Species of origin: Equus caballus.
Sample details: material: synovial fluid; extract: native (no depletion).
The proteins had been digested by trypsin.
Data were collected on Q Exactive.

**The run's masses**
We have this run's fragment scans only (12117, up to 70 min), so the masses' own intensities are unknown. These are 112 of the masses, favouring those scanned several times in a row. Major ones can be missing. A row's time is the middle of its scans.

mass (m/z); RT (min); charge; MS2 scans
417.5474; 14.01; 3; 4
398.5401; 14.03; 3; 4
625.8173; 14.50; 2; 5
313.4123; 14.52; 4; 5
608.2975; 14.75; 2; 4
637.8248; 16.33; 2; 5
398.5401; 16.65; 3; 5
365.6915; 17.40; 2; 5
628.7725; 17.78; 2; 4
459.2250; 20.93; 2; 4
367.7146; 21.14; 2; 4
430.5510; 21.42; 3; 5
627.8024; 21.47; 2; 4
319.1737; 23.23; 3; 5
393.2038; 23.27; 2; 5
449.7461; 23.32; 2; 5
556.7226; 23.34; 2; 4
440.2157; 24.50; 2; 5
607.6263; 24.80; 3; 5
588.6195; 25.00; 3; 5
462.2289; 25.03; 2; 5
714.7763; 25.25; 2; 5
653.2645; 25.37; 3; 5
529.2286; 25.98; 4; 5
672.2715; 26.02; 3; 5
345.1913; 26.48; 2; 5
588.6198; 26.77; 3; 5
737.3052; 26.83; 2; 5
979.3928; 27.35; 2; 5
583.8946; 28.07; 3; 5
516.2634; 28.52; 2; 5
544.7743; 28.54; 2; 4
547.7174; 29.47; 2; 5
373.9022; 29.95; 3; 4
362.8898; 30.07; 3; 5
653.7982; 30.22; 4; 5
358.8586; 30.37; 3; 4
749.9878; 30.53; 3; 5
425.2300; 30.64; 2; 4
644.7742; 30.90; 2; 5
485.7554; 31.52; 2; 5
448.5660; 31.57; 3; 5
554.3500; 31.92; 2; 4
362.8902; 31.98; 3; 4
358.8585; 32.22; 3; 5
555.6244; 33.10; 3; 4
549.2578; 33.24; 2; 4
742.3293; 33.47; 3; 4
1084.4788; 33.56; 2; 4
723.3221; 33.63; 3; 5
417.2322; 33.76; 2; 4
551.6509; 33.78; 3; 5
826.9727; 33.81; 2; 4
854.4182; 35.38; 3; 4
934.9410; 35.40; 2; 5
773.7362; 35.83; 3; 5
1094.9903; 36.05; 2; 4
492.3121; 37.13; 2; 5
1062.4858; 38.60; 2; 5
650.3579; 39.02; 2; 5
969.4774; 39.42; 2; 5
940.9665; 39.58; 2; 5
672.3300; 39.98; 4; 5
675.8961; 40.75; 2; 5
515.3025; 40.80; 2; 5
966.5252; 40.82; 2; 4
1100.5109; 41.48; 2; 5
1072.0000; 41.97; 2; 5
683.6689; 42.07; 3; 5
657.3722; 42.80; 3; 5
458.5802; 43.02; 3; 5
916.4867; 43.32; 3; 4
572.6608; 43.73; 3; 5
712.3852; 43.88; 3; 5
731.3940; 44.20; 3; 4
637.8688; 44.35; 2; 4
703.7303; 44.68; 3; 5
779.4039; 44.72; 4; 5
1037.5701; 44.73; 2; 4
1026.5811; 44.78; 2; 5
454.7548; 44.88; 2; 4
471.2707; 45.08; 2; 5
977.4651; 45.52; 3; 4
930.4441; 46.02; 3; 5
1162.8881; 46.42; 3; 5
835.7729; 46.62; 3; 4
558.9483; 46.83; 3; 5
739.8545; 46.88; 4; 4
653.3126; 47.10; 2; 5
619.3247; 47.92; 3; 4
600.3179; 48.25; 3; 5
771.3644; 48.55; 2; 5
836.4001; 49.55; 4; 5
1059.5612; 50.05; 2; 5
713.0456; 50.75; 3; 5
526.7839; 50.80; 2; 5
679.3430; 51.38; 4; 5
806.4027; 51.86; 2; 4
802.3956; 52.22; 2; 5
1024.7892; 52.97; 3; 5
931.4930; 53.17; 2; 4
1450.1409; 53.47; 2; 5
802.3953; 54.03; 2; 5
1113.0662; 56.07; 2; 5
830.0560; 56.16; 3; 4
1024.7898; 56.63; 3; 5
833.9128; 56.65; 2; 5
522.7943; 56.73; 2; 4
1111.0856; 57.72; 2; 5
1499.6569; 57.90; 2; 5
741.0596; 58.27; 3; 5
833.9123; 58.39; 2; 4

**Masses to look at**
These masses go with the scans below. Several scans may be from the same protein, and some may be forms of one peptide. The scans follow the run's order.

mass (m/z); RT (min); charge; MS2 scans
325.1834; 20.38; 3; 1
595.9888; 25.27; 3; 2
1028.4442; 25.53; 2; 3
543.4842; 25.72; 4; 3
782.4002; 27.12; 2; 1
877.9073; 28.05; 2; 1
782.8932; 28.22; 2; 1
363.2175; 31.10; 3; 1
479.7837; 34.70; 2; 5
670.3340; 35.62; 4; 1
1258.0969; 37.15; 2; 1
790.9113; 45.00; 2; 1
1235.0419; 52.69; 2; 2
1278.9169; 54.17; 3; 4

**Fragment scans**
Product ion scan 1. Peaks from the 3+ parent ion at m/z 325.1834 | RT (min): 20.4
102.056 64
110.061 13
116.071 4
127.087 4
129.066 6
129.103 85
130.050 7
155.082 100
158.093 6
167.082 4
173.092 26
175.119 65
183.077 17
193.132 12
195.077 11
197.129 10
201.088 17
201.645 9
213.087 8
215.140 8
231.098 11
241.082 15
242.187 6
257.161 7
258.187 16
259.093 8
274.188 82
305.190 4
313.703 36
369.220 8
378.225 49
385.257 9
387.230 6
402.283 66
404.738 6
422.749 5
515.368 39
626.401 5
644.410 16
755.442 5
Peptide: EAEELKVR (confidence 0.99)
Assigned peaks: y2 at 274.188, y3 at 402.283, y1 at 175.119, a1 at 102.056, y6-H2O 2+ at 378.225, y4 at 515.368, y5-H2O 2+ at 313.703, a2 at 173.092, b2-H2O at 183.077, b2 at 201.088, y4 2+ at 258.187, y5 at 644.410, EE-H2O internal at 241.082, y3-NH3 2+ at 193.132, EE-CO internal at 231.098, y3-NH3 at 385.257, y3 2+ at 201.645, EE internal at 259.093, y2-NH3 at 257.161, LK internal at 242.187, y1-NH3 at 158.093, y6 2+ at 387.230, y6-H2O at 755.442, y5-H2O at 626.401, y7 2+ at 422.749

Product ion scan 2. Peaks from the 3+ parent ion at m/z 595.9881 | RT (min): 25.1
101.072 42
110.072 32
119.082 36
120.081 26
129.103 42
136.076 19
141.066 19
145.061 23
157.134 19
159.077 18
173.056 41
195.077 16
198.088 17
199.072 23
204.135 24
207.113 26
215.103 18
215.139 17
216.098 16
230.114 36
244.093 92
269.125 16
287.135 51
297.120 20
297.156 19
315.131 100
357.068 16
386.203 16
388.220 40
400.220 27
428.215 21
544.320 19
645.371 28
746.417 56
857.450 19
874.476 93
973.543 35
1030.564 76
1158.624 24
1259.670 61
Peptide: unidentified

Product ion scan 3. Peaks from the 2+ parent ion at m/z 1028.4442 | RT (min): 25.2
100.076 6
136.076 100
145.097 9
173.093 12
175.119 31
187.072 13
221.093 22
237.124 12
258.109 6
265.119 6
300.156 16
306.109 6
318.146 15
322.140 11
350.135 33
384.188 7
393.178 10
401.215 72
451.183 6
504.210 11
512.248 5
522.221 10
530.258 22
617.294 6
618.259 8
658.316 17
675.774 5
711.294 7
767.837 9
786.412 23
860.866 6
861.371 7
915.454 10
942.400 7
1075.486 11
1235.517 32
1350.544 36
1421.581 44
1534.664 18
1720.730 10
Peptide: ATYGELADC[Carbamidomethyl]C[Carbamidomethyl]EKQEPER (confidence 0.99)
Assigned peaks: imm Y at 136.076, y3 at 401.215, y11 at 1421.581, y10 at 1350.544, YGE internal at 350.135, y9 at 1235.517, y1 at 175.119, y6 at 786.412, YG internal at 221.093, y4 at 530.258, y12 at 1534.664, y5 at 658.316, GEL internal at 300.156, b3-H2O at 318.146, GE internal at 187.072, TY-CO internal at 237.124, b2 at 173.093, y8 at 1075.486, b5-H2O at 504.210, TYG internal at 322.140, y7 at 915.454, y14 at 1720.730, b4 at 393.178, b5 at 522.221, a2 at 145.097, y12 2+ at 767.837, y9 2+ at 618.259, y11 2+ at 711.294, y3-NH3 at 384.188, y14 2+ isotope at 861.371, y15 2+ at 942.400, TY internal at 265.119, b6-H2O at 617.294, y14 2+ at 860.866, QE internal at 258.109, TYGE internal at 451.183, y10 2+ at 675.774, y4-H2O at 512.248

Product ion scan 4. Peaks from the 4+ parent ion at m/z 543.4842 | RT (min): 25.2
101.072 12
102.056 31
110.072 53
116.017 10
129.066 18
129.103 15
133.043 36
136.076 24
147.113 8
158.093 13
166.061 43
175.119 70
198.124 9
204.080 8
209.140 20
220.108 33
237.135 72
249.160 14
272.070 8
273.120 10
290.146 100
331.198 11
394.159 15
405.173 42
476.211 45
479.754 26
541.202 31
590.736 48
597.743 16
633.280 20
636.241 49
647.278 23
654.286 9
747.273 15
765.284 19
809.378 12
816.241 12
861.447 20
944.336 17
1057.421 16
Peptide: VHKEC[Carbamidomethyl]C[Carbamidomethyl]H[Carbamidomethyl]GDLLEC[Carbamidomethyl]ADDR (confidence 0.40); VHK[Carbamidomethyl]EC[Carbamidomethyl]C[Carbamidomethyl]HGDLLEC[Carbamidomethyl]ADDR (confidence 0.15); VHKE[Carbamidomethyl]C[Carbamidomethyl]C[Carbamidomethyl]HGDLLEC[Carbamidomethyl]ADDR (confidence 0.10); VHKEC[Carbamidomethyl]C[Carbamidomethyl]HGD[Carbamidomethyl]LLEC[Carbamidomethyl]ADDR (confidence 0.05)
Positional isomers that this scan does not fully resolve.
Assigned peaks (first sequence): y2 at 290.146, b2 at 237.135, y1 at 175.119, imm H at 110.072, y5 at 636.241, b9 2+ at 590.736, y4 at 476.211, y3 at 405.173, imm C(cam) at 133.043, imm E at 102.056, b10 2+ at 647.278, a2 at 209.140, y6 at 765.284, y6-H2O at 747.273, b9 3+ at 394.159, y1-NH3 at 158.093, y2-NH3 at 273.120

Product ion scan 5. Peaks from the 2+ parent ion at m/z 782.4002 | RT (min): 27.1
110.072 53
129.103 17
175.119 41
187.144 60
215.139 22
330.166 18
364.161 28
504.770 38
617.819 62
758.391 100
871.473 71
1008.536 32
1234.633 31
Peptide: TLDPEHLGQNGVQR (confidence 0.90)
Assigned peaks: y7 at 758.391, y8 at 871.473, y11 2+ at 617.819, a2 at 187.144, imm H at 110.072, y1 at 175.119, y9 2+ at 504.770, y9 at 1008.536, y11 at 1234.633, PEH internal at 364.161, b2 at 215.139, b3 at 330.166

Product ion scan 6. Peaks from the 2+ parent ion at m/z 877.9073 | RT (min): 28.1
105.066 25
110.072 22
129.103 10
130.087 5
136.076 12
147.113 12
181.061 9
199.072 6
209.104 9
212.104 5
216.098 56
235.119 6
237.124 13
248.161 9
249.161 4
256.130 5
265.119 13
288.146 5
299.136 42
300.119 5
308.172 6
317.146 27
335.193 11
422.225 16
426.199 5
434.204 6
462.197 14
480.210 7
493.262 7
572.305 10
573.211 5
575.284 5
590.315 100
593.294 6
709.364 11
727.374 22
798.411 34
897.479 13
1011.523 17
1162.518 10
Peptide: SQTYIC[Trioxidation]NVAHPASSTK (confidence 0.90)
Assigned peaks: y6 at 590.315, b2 at 216.098, b3-H2O at 299.136, y8 at 798.411, b3 at 317.146, y7 at 727.374, imm H at 110.072, y10 at 1011.523, y4 at 422.225, b4-H2O at 462.197, TY internal at 265.119, TY-CO internal at 237.124, y9 at 897.479, y1 at 147.113, imm Y at 136.076, y7-H2O at 709.364, y3 at 335.193, y6-H2O at 572.305, y1-H2O at 129.103, y11 at 1162.518, AH internal at 209.104, y2 at 248.161, b4 at 480.210, y5 at 493.262, b2-NH3 at 199.072, HP internal at 235.119, b5 at 593.294, VAH internal at 308.172, b3-NH3 at 300.119, b5-H2O at 575.284, PAS internal at 256.130, y1-NH3 at 130.087

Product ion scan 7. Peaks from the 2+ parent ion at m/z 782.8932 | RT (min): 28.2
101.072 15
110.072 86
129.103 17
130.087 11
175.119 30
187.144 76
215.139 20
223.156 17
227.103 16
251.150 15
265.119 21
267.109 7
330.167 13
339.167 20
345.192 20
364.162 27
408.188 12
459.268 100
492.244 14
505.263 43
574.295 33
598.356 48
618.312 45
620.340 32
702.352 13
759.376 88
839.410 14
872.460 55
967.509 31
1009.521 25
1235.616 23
Against scan 5, this peptide measures about 0.99 Da heavier. The peaks in common include scan 5's b2, b3 and y1. Shifted by that mass, divided by the ion's charge: that scan's y7 to 759.376, y8 to 872.460, y9 to 1009.521, y9 2+ to 505.263, y11 to 1235.616.
Peptide: TLDPEHLGQN[Deamidated]GVQR (confidence 0.98)
Assigned peaks: y4 at 459.268, y7 at 759.376, imm H at 110.072, a2 at 187.144, y8 at 872.460, y11 2+ at 618.312, y9 2+ at 505.263, y5 at 574.295, y1 at 175.119, PEH internal at 364.162, y9 at 1009.521, y11 at 1235.616, b2 at 215.139, HL-CO internal at 223.156, PE internal at 227.103, HL internal at 251.150, imm Q at 101.072, y6 at 702.352, b3 at 330.167, EH internal at 267.109

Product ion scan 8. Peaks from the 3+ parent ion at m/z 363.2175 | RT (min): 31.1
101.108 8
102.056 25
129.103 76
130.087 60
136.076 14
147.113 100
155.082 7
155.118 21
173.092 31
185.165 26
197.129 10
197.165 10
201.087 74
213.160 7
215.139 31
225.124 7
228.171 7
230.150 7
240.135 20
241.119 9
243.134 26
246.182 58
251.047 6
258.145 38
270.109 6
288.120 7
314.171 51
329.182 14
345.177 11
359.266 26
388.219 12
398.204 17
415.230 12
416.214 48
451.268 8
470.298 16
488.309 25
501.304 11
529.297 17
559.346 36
Peptide: KQ[Deamidated]SALAELVK (confidence 0.99)
Assigned peaks: y1 at 147.113, y1-H2O at 129.103, AE internal at 201.087, y1-NH3 at 130.087, y2 at 246.182, LAE internal at 314.171, b4 at 416.214, b2 at 258.145, y5 at 559.346, EL-CO internal at 215.139, b3 2+ at 173.092, y3 at 359.266, LV-CO internal at 185.165, EL internal at 243.134, y4 at 488.309, imm E at 102.056, b2-H2O at 240.135, b5 at 529.297, b4-H2O at 398.204, y4-H2O at 470.298, a4 at 388.219, a5 at 501.304, b3 at 345.177, b2-NH3 at 241.119, a1 at 101.108, y2-H2O at 228.171, LV internal at 213.160, a2 at 230.150, Q[Deamidated]SA internal at 288.120, EL-H2O internal at 225.124, Q[Deamidated]SA-H2O internal at 270.109

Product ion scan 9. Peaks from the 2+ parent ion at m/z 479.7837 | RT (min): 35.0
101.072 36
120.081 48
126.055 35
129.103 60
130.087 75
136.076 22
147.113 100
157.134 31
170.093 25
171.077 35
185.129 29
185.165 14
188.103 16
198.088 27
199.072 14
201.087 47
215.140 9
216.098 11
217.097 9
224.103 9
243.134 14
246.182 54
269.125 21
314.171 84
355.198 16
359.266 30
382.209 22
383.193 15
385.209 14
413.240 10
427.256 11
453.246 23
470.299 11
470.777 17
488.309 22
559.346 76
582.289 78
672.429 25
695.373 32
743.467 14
Relative to scan 8, this peptide measures about 129.08 Da lighter. Recurring here: scan 8's y1, y2, y3, y4 and y5. Moved by the same mass: that scan's b3 to 216.098 (b2 here).
Peptide: QSALAELVK (confidence 0.99)
Assigned peaks: y1 at 147.113, LAE internal at 314.171, b6-H2O at 582.289, y5 at 559.346, y1-NH3 at 130.087, y1-H2O at 129.103, y2 at 246.182, AE internal at 201.087, a1 at 101.072, b7-H2O at 695.373, AL-CO internal at 157.134, y3 at 359.266, AL internal at 185.129, b2-H2O at 198.088, y6 at 672.429, b5-H2O at 453.246, b4-H2O at 382.209, y4 at 488.309, b3-H2O at 269.125, parent-H2O 2+ at 470.777, a2 at 188.103, b4-NH3 at 383.193, b2-NH3 at 199.072, y7 at 743.467, EL internal at 243.134, ALAE internal at 385.209, LAEL internal at 427.256, b2 at 216.098, y4-H2O at 470.299, AELV internal at 413.240, EL-CO internal at 215.140

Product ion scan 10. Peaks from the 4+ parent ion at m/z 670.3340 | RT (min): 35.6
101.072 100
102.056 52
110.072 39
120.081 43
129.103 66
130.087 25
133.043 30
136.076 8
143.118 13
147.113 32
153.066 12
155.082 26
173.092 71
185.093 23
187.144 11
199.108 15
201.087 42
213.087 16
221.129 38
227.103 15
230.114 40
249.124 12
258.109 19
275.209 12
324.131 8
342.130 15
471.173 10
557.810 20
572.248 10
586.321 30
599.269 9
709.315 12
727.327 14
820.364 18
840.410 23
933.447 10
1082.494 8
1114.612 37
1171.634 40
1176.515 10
Peptide: no peptide assigned

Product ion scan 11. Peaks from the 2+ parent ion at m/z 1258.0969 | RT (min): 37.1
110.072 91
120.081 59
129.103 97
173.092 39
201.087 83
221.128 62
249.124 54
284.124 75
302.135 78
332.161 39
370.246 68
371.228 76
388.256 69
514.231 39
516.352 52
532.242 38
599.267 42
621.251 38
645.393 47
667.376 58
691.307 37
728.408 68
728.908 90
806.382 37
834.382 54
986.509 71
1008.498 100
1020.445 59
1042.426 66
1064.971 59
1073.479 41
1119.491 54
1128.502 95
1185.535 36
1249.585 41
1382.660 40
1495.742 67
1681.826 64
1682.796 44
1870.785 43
Peptide: AETFTFHADIC[Carbamidomethyl]TLPEDEKQIK + a sodium ion in place of a proton (+21.982 Da) (site open) (confidence 0.90)
Assigned peaks: y8 at 1008.498, y1-H2O at 129.103, b19 2+ at 1128.502, imm H at 110.072, b2 at 201.087, b3 at 302.135, y3-NH3 at 371.228, b3-H2O at 284.124, y3 at 388.256, y3-H2O at 370.246, y12 at 1495.742, y14 at 1681.826, TF-CO internal at 221.128, b9 at 1020.445, imm F at 120.081, TF internal at 249.124, b19-H2O 2+ at 1119.491, b7 at 834.382, y4 at 516.352, y5 at 645.393, b16 at 1870.785, parent-NH3 2+ at 1249.585, y11 at 1382.660, a2 at 173.092, b5-H2O at 532.242, PE[Cation:Na]DEK internal at 621.251, a7 at 806.382

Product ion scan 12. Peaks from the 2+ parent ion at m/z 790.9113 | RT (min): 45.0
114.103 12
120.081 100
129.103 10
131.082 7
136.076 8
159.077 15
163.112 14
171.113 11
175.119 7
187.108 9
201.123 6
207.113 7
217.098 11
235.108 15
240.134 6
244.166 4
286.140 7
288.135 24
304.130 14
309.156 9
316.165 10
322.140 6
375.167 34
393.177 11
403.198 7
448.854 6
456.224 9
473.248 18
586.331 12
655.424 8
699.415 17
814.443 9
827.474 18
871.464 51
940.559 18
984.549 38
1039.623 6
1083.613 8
Peptide: unassigned

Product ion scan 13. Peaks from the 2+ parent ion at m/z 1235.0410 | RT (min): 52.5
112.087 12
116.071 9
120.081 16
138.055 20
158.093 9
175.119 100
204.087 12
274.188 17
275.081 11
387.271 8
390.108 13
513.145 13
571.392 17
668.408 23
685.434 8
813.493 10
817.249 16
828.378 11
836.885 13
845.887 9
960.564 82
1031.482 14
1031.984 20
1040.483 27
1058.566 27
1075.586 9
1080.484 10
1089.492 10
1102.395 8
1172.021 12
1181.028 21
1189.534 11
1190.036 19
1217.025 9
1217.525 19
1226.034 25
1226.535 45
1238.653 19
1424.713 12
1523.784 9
Peptide: NC[Carbamidomethyl]DLFEEVGEYDFQNALIVR plus a calcium ion in place of two protons (+37.947 Da), site not determined (confidence 0.90)
Assigned peaks: y1 at 175.119, y8 at 960.564, parent-NH3 2+ at 1226.535, y17 2+ at 1040.483, y9-NH3 at 1058.566, parent-H2O 2+ at 1226.034, y6-NH3 at 668.408, y17-NH3 2+ at 1031.984, y10 at 1238.653, y5 at 571.392, y2 at 274.188, b6 at 817.249, imm F at 120.081, y17-H2O 2+ at 1031.482, b3 at 390.108, y12 at 1424.713, imm R-NH3 at 112.087, b2 at 275.081, y7 at 813.493, y18-NH3 2+ at 1089.492, y1-NH3 at 158.093, y9 at 1075.586, y13 at 1523.784, y3 at 387.271, y6 at 685.434

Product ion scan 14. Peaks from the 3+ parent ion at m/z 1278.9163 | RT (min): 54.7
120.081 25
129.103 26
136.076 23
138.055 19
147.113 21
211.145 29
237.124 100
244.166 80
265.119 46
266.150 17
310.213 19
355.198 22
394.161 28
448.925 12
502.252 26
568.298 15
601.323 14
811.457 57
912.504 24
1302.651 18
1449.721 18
Peptide: no confident match

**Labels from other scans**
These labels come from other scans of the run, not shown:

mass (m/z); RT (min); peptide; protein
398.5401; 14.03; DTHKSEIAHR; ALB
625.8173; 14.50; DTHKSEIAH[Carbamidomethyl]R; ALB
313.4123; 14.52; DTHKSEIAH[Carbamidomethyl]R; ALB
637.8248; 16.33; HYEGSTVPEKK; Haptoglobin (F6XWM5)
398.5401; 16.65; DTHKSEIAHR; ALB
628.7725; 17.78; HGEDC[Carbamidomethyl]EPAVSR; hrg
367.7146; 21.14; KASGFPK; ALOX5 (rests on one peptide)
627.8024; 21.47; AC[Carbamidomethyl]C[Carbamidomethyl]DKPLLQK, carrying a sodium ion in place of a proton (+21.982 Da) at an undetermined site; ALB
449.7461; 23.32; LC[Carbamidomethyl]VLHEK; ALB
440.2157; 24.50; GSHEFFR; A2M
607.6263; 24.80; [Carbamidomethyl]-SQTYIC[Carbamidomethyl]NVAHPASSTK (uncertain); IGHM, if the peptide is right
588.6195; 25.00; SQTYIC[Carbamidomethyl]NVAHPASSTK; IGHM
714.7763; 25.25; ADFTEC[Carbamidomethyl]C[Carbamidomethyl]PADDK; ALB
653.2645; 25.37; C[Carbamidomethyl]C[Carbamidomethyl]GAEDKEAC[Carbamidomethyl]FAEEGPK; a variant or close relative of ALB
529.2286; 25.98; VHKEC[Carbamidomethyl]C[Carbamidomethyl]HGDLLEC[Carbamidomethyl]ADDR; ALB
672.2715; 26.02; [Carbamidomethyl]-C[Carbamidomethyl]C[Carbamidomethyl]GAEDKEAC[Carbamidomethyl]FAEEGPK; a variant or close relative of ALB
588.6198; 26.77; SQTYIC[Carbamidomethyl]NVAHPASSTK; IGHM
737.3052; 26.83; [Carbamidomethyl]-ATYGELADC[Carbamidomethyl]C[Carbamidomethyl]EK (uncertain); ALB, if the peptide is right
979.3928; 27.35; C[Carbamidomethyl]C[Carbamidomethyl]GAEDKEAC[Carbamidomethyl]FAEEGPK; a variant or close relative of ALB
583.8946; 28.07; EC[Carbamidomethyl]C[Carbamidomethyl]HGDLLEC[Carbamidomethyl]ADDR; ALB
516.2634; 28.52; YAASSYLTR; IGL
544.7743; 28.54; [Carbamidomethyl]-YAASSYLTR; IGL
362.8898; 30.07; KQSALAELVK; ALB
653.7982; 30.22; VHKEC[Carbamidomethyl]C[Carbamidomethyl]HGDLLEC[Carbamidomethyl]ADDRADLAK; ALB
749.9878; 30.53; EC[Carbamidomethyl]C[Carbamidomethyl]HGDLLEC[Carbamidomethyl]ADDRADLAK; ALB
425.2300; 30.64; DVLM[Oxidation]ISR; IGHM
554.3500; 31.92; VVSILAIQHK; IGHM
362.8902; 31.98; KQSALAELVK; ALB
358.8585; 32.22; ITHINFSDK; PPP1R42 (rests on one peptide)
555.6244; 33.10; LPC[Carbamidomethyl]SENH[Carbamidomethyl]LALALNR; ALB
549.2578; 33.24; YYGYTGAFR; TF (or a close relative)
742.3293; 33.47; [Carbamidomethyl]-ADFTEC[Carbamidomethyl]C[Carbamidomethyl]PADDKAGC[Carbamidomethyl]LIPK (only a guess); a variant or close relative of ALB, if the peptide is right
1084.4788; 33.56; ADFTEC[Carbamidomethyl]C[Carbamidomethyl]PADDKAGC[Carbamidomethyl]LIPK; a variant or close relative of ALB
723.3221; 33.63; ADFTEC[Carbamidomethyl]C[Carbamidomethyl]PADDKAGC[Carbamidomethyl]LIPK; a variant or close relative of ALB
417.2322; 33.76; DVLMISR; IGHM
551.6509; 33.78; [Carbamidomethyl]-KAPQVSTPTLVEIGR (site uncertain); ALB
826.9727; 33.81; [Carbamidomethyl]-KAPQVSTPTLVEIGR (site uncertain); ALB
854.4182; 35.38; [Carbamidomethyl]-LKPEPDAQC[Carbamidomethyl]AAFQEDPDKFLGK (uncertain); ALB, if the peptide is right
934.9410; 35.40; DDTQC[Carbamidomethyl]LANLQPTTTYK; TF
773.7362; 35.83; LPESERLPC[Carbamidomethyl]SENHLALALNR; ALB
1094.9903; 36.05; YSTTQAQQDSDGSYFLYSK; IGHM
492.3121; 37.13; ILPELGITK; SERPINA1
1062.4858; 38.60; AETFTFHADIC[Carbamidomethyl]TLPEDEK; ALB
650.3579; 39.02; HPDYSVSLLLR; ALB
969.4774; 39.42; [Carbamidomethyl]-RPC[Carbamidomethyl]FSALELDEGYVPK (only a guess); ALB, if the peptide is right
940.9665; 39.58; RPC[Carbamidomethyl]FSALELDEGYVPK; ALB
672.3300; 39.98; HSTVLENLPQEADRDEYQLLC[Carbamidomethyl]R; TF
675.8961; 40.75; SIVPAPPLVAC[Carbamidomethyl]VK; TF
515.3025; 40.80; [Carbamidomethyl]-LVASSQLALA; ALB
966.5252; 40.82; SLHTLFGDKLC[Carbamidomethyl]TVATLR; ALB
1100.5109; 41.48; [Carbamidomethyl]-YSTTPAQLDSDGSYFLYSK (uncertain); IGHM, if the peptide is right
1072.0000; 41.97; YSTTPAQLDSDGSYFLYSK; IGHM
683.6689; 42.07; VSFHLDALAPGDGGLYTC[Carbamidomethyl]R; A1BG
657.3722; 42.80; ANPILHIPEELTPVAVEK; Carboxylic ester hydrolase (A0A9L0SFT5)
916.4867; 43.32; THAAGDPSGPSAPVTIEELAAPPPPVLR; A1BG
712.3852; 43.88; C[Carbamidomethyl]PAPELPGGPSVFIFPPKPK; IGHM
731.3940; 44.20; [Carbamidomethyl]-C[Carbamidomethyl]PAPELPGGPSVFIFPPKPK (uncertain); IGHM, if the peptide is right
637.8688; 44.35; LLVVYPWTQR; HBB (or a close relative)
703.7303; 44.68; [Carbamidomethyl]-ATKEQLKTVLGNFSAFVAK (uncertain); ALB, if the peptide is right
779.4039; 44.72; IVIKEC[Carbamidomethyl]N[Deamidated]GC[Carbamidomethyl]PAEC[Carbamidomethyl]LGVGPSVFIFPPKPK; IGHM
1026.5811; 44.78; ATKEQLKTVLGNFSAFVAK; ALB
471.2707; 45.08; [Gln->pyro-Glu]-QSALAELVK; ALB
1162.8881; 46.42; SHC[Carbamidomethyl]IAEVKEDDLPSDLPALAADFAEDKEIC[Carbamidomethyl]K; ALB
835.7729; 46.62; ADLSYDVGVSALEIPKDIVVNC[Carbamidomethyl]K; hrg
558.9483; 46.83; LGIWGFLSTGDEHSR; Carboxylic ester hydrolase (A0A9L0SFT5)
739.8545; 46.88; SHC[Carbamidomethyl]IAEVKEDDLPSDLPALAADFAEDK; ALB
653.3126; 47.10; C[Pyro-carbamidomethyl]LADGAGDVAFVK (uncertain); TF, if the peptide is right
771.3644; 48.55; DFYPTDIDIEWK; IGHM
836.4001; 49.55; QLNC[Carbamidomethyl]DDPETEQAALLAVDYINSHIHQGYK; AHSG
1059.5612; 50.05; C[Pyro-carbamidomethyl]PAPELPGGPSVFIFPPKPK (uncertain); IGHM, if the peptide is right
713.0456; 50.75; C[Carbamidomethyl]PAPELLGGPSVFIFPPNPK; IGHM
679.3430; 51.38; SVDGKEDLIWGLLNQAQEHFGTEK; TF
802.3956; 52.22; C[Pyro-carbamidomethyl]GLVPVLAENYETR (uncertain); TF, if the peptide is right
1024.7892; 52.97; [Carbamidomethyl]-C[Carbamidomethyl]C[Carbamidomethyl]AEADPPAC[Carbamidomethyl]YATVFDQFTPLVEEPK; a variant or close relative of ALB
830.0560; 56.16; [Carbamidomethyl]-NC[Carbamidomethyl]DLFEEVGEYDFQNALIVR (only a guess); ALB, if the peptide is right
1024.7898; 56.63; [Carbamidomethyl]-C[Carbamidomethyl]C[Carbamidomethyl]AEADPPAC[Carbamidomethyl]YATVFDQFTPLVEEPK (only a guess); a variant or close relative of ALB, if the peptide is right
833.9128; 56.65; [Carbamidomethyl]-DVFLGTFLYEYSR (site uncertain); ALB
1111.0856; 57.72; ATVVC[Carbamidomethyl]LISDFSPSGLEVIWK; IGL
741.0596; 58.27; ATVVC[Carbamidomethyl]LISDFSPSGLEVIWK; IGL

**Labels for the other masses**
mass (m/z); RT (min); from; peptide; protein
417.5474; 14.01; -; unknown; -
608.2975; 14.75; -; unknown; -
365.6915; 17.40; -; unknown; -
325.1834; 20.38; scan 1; EAEELKVR; Complement C3 (A0A9L0RG95)
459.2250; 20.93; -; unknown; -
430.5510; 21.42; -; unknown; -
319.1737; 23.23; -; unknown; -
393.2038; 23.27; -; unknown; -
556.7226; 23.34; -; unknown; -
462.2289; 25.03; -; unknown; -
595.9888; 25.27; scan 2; unknown; -
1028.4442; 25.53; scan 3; ATYGELADC[Carbamidomethyl]C[Carbamidomethyl]EKQEPER; ALB
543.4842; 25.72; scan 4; VHKEC[Carbamidomethyl]C[Carbamidomethyl]H[Carbamidomethyl]GDLLEC[Carbamidomethyl]ADDR (only a guess); ALB, if the peptide is right
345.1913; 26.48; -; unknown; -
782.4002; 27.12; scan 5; TLDPEHLGQNGVQR; Complement C3 (A0A9L0RG95)
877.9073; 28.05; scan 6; SQTYIC[Trioxidation]NVAHPASSTK; IGHM
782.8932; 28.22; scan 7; TLDPEHLGQN[Deamidated]GVQR; Complement C3 (A0A9L0RG95)
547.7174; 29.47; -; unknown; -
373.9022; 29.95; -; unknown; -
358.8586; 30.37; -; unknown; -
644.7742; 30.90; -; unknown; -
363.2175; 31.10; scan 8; KQ[Deamidated]SALAELVK; ALB
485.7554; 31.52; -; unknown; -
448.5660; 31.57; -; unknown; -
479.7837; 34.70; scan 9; QSALAELVK; ALB
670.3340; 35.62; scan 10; unknown; -
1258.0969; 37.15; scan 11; AETFTFHADIC[Carbamidomethyl]TLPEDEKQIK + a sodium ion in place of a proton (+21.982 Da) (site open); ALB
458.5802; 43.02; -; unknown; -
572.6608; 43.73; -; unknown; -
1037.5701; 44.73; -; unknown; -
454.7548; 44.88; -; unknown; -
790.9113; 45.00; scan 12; unknown; -
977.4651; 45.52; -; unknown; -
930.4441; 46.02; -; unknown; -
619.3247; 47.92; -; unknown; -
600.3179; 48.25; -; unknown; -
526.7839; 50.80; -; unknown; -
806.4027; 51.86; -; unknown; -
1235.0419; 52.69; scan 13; NC[Carbamidomethyl]DLFEEVGEYDFQNALIVR + a calcium ion in place of two protons (+37.947 Da) (site open); ALB
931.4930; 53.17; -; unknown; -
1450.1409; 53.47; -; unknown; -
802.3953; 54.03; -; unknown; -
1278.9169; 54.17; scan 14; unknown; -
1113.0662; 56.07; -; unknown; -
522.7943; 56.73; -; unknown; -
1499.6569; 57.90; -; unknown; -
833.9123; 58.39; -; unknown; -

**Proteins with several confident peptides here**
- Scans 1, 5 and 7: 2 peptides of Complement C3 (C3, A0A9L0RG95). These scans cover residues 929-936 and 1019-1032 of its 1736 residues.
- Scans 3, 8, 9, 11 and 13: 5 peptides of Albumin (ALB, P35747). These scans cover residues 106-122, 414-433 and 527-557 of its 607 residues. Scan 4 may belong here too.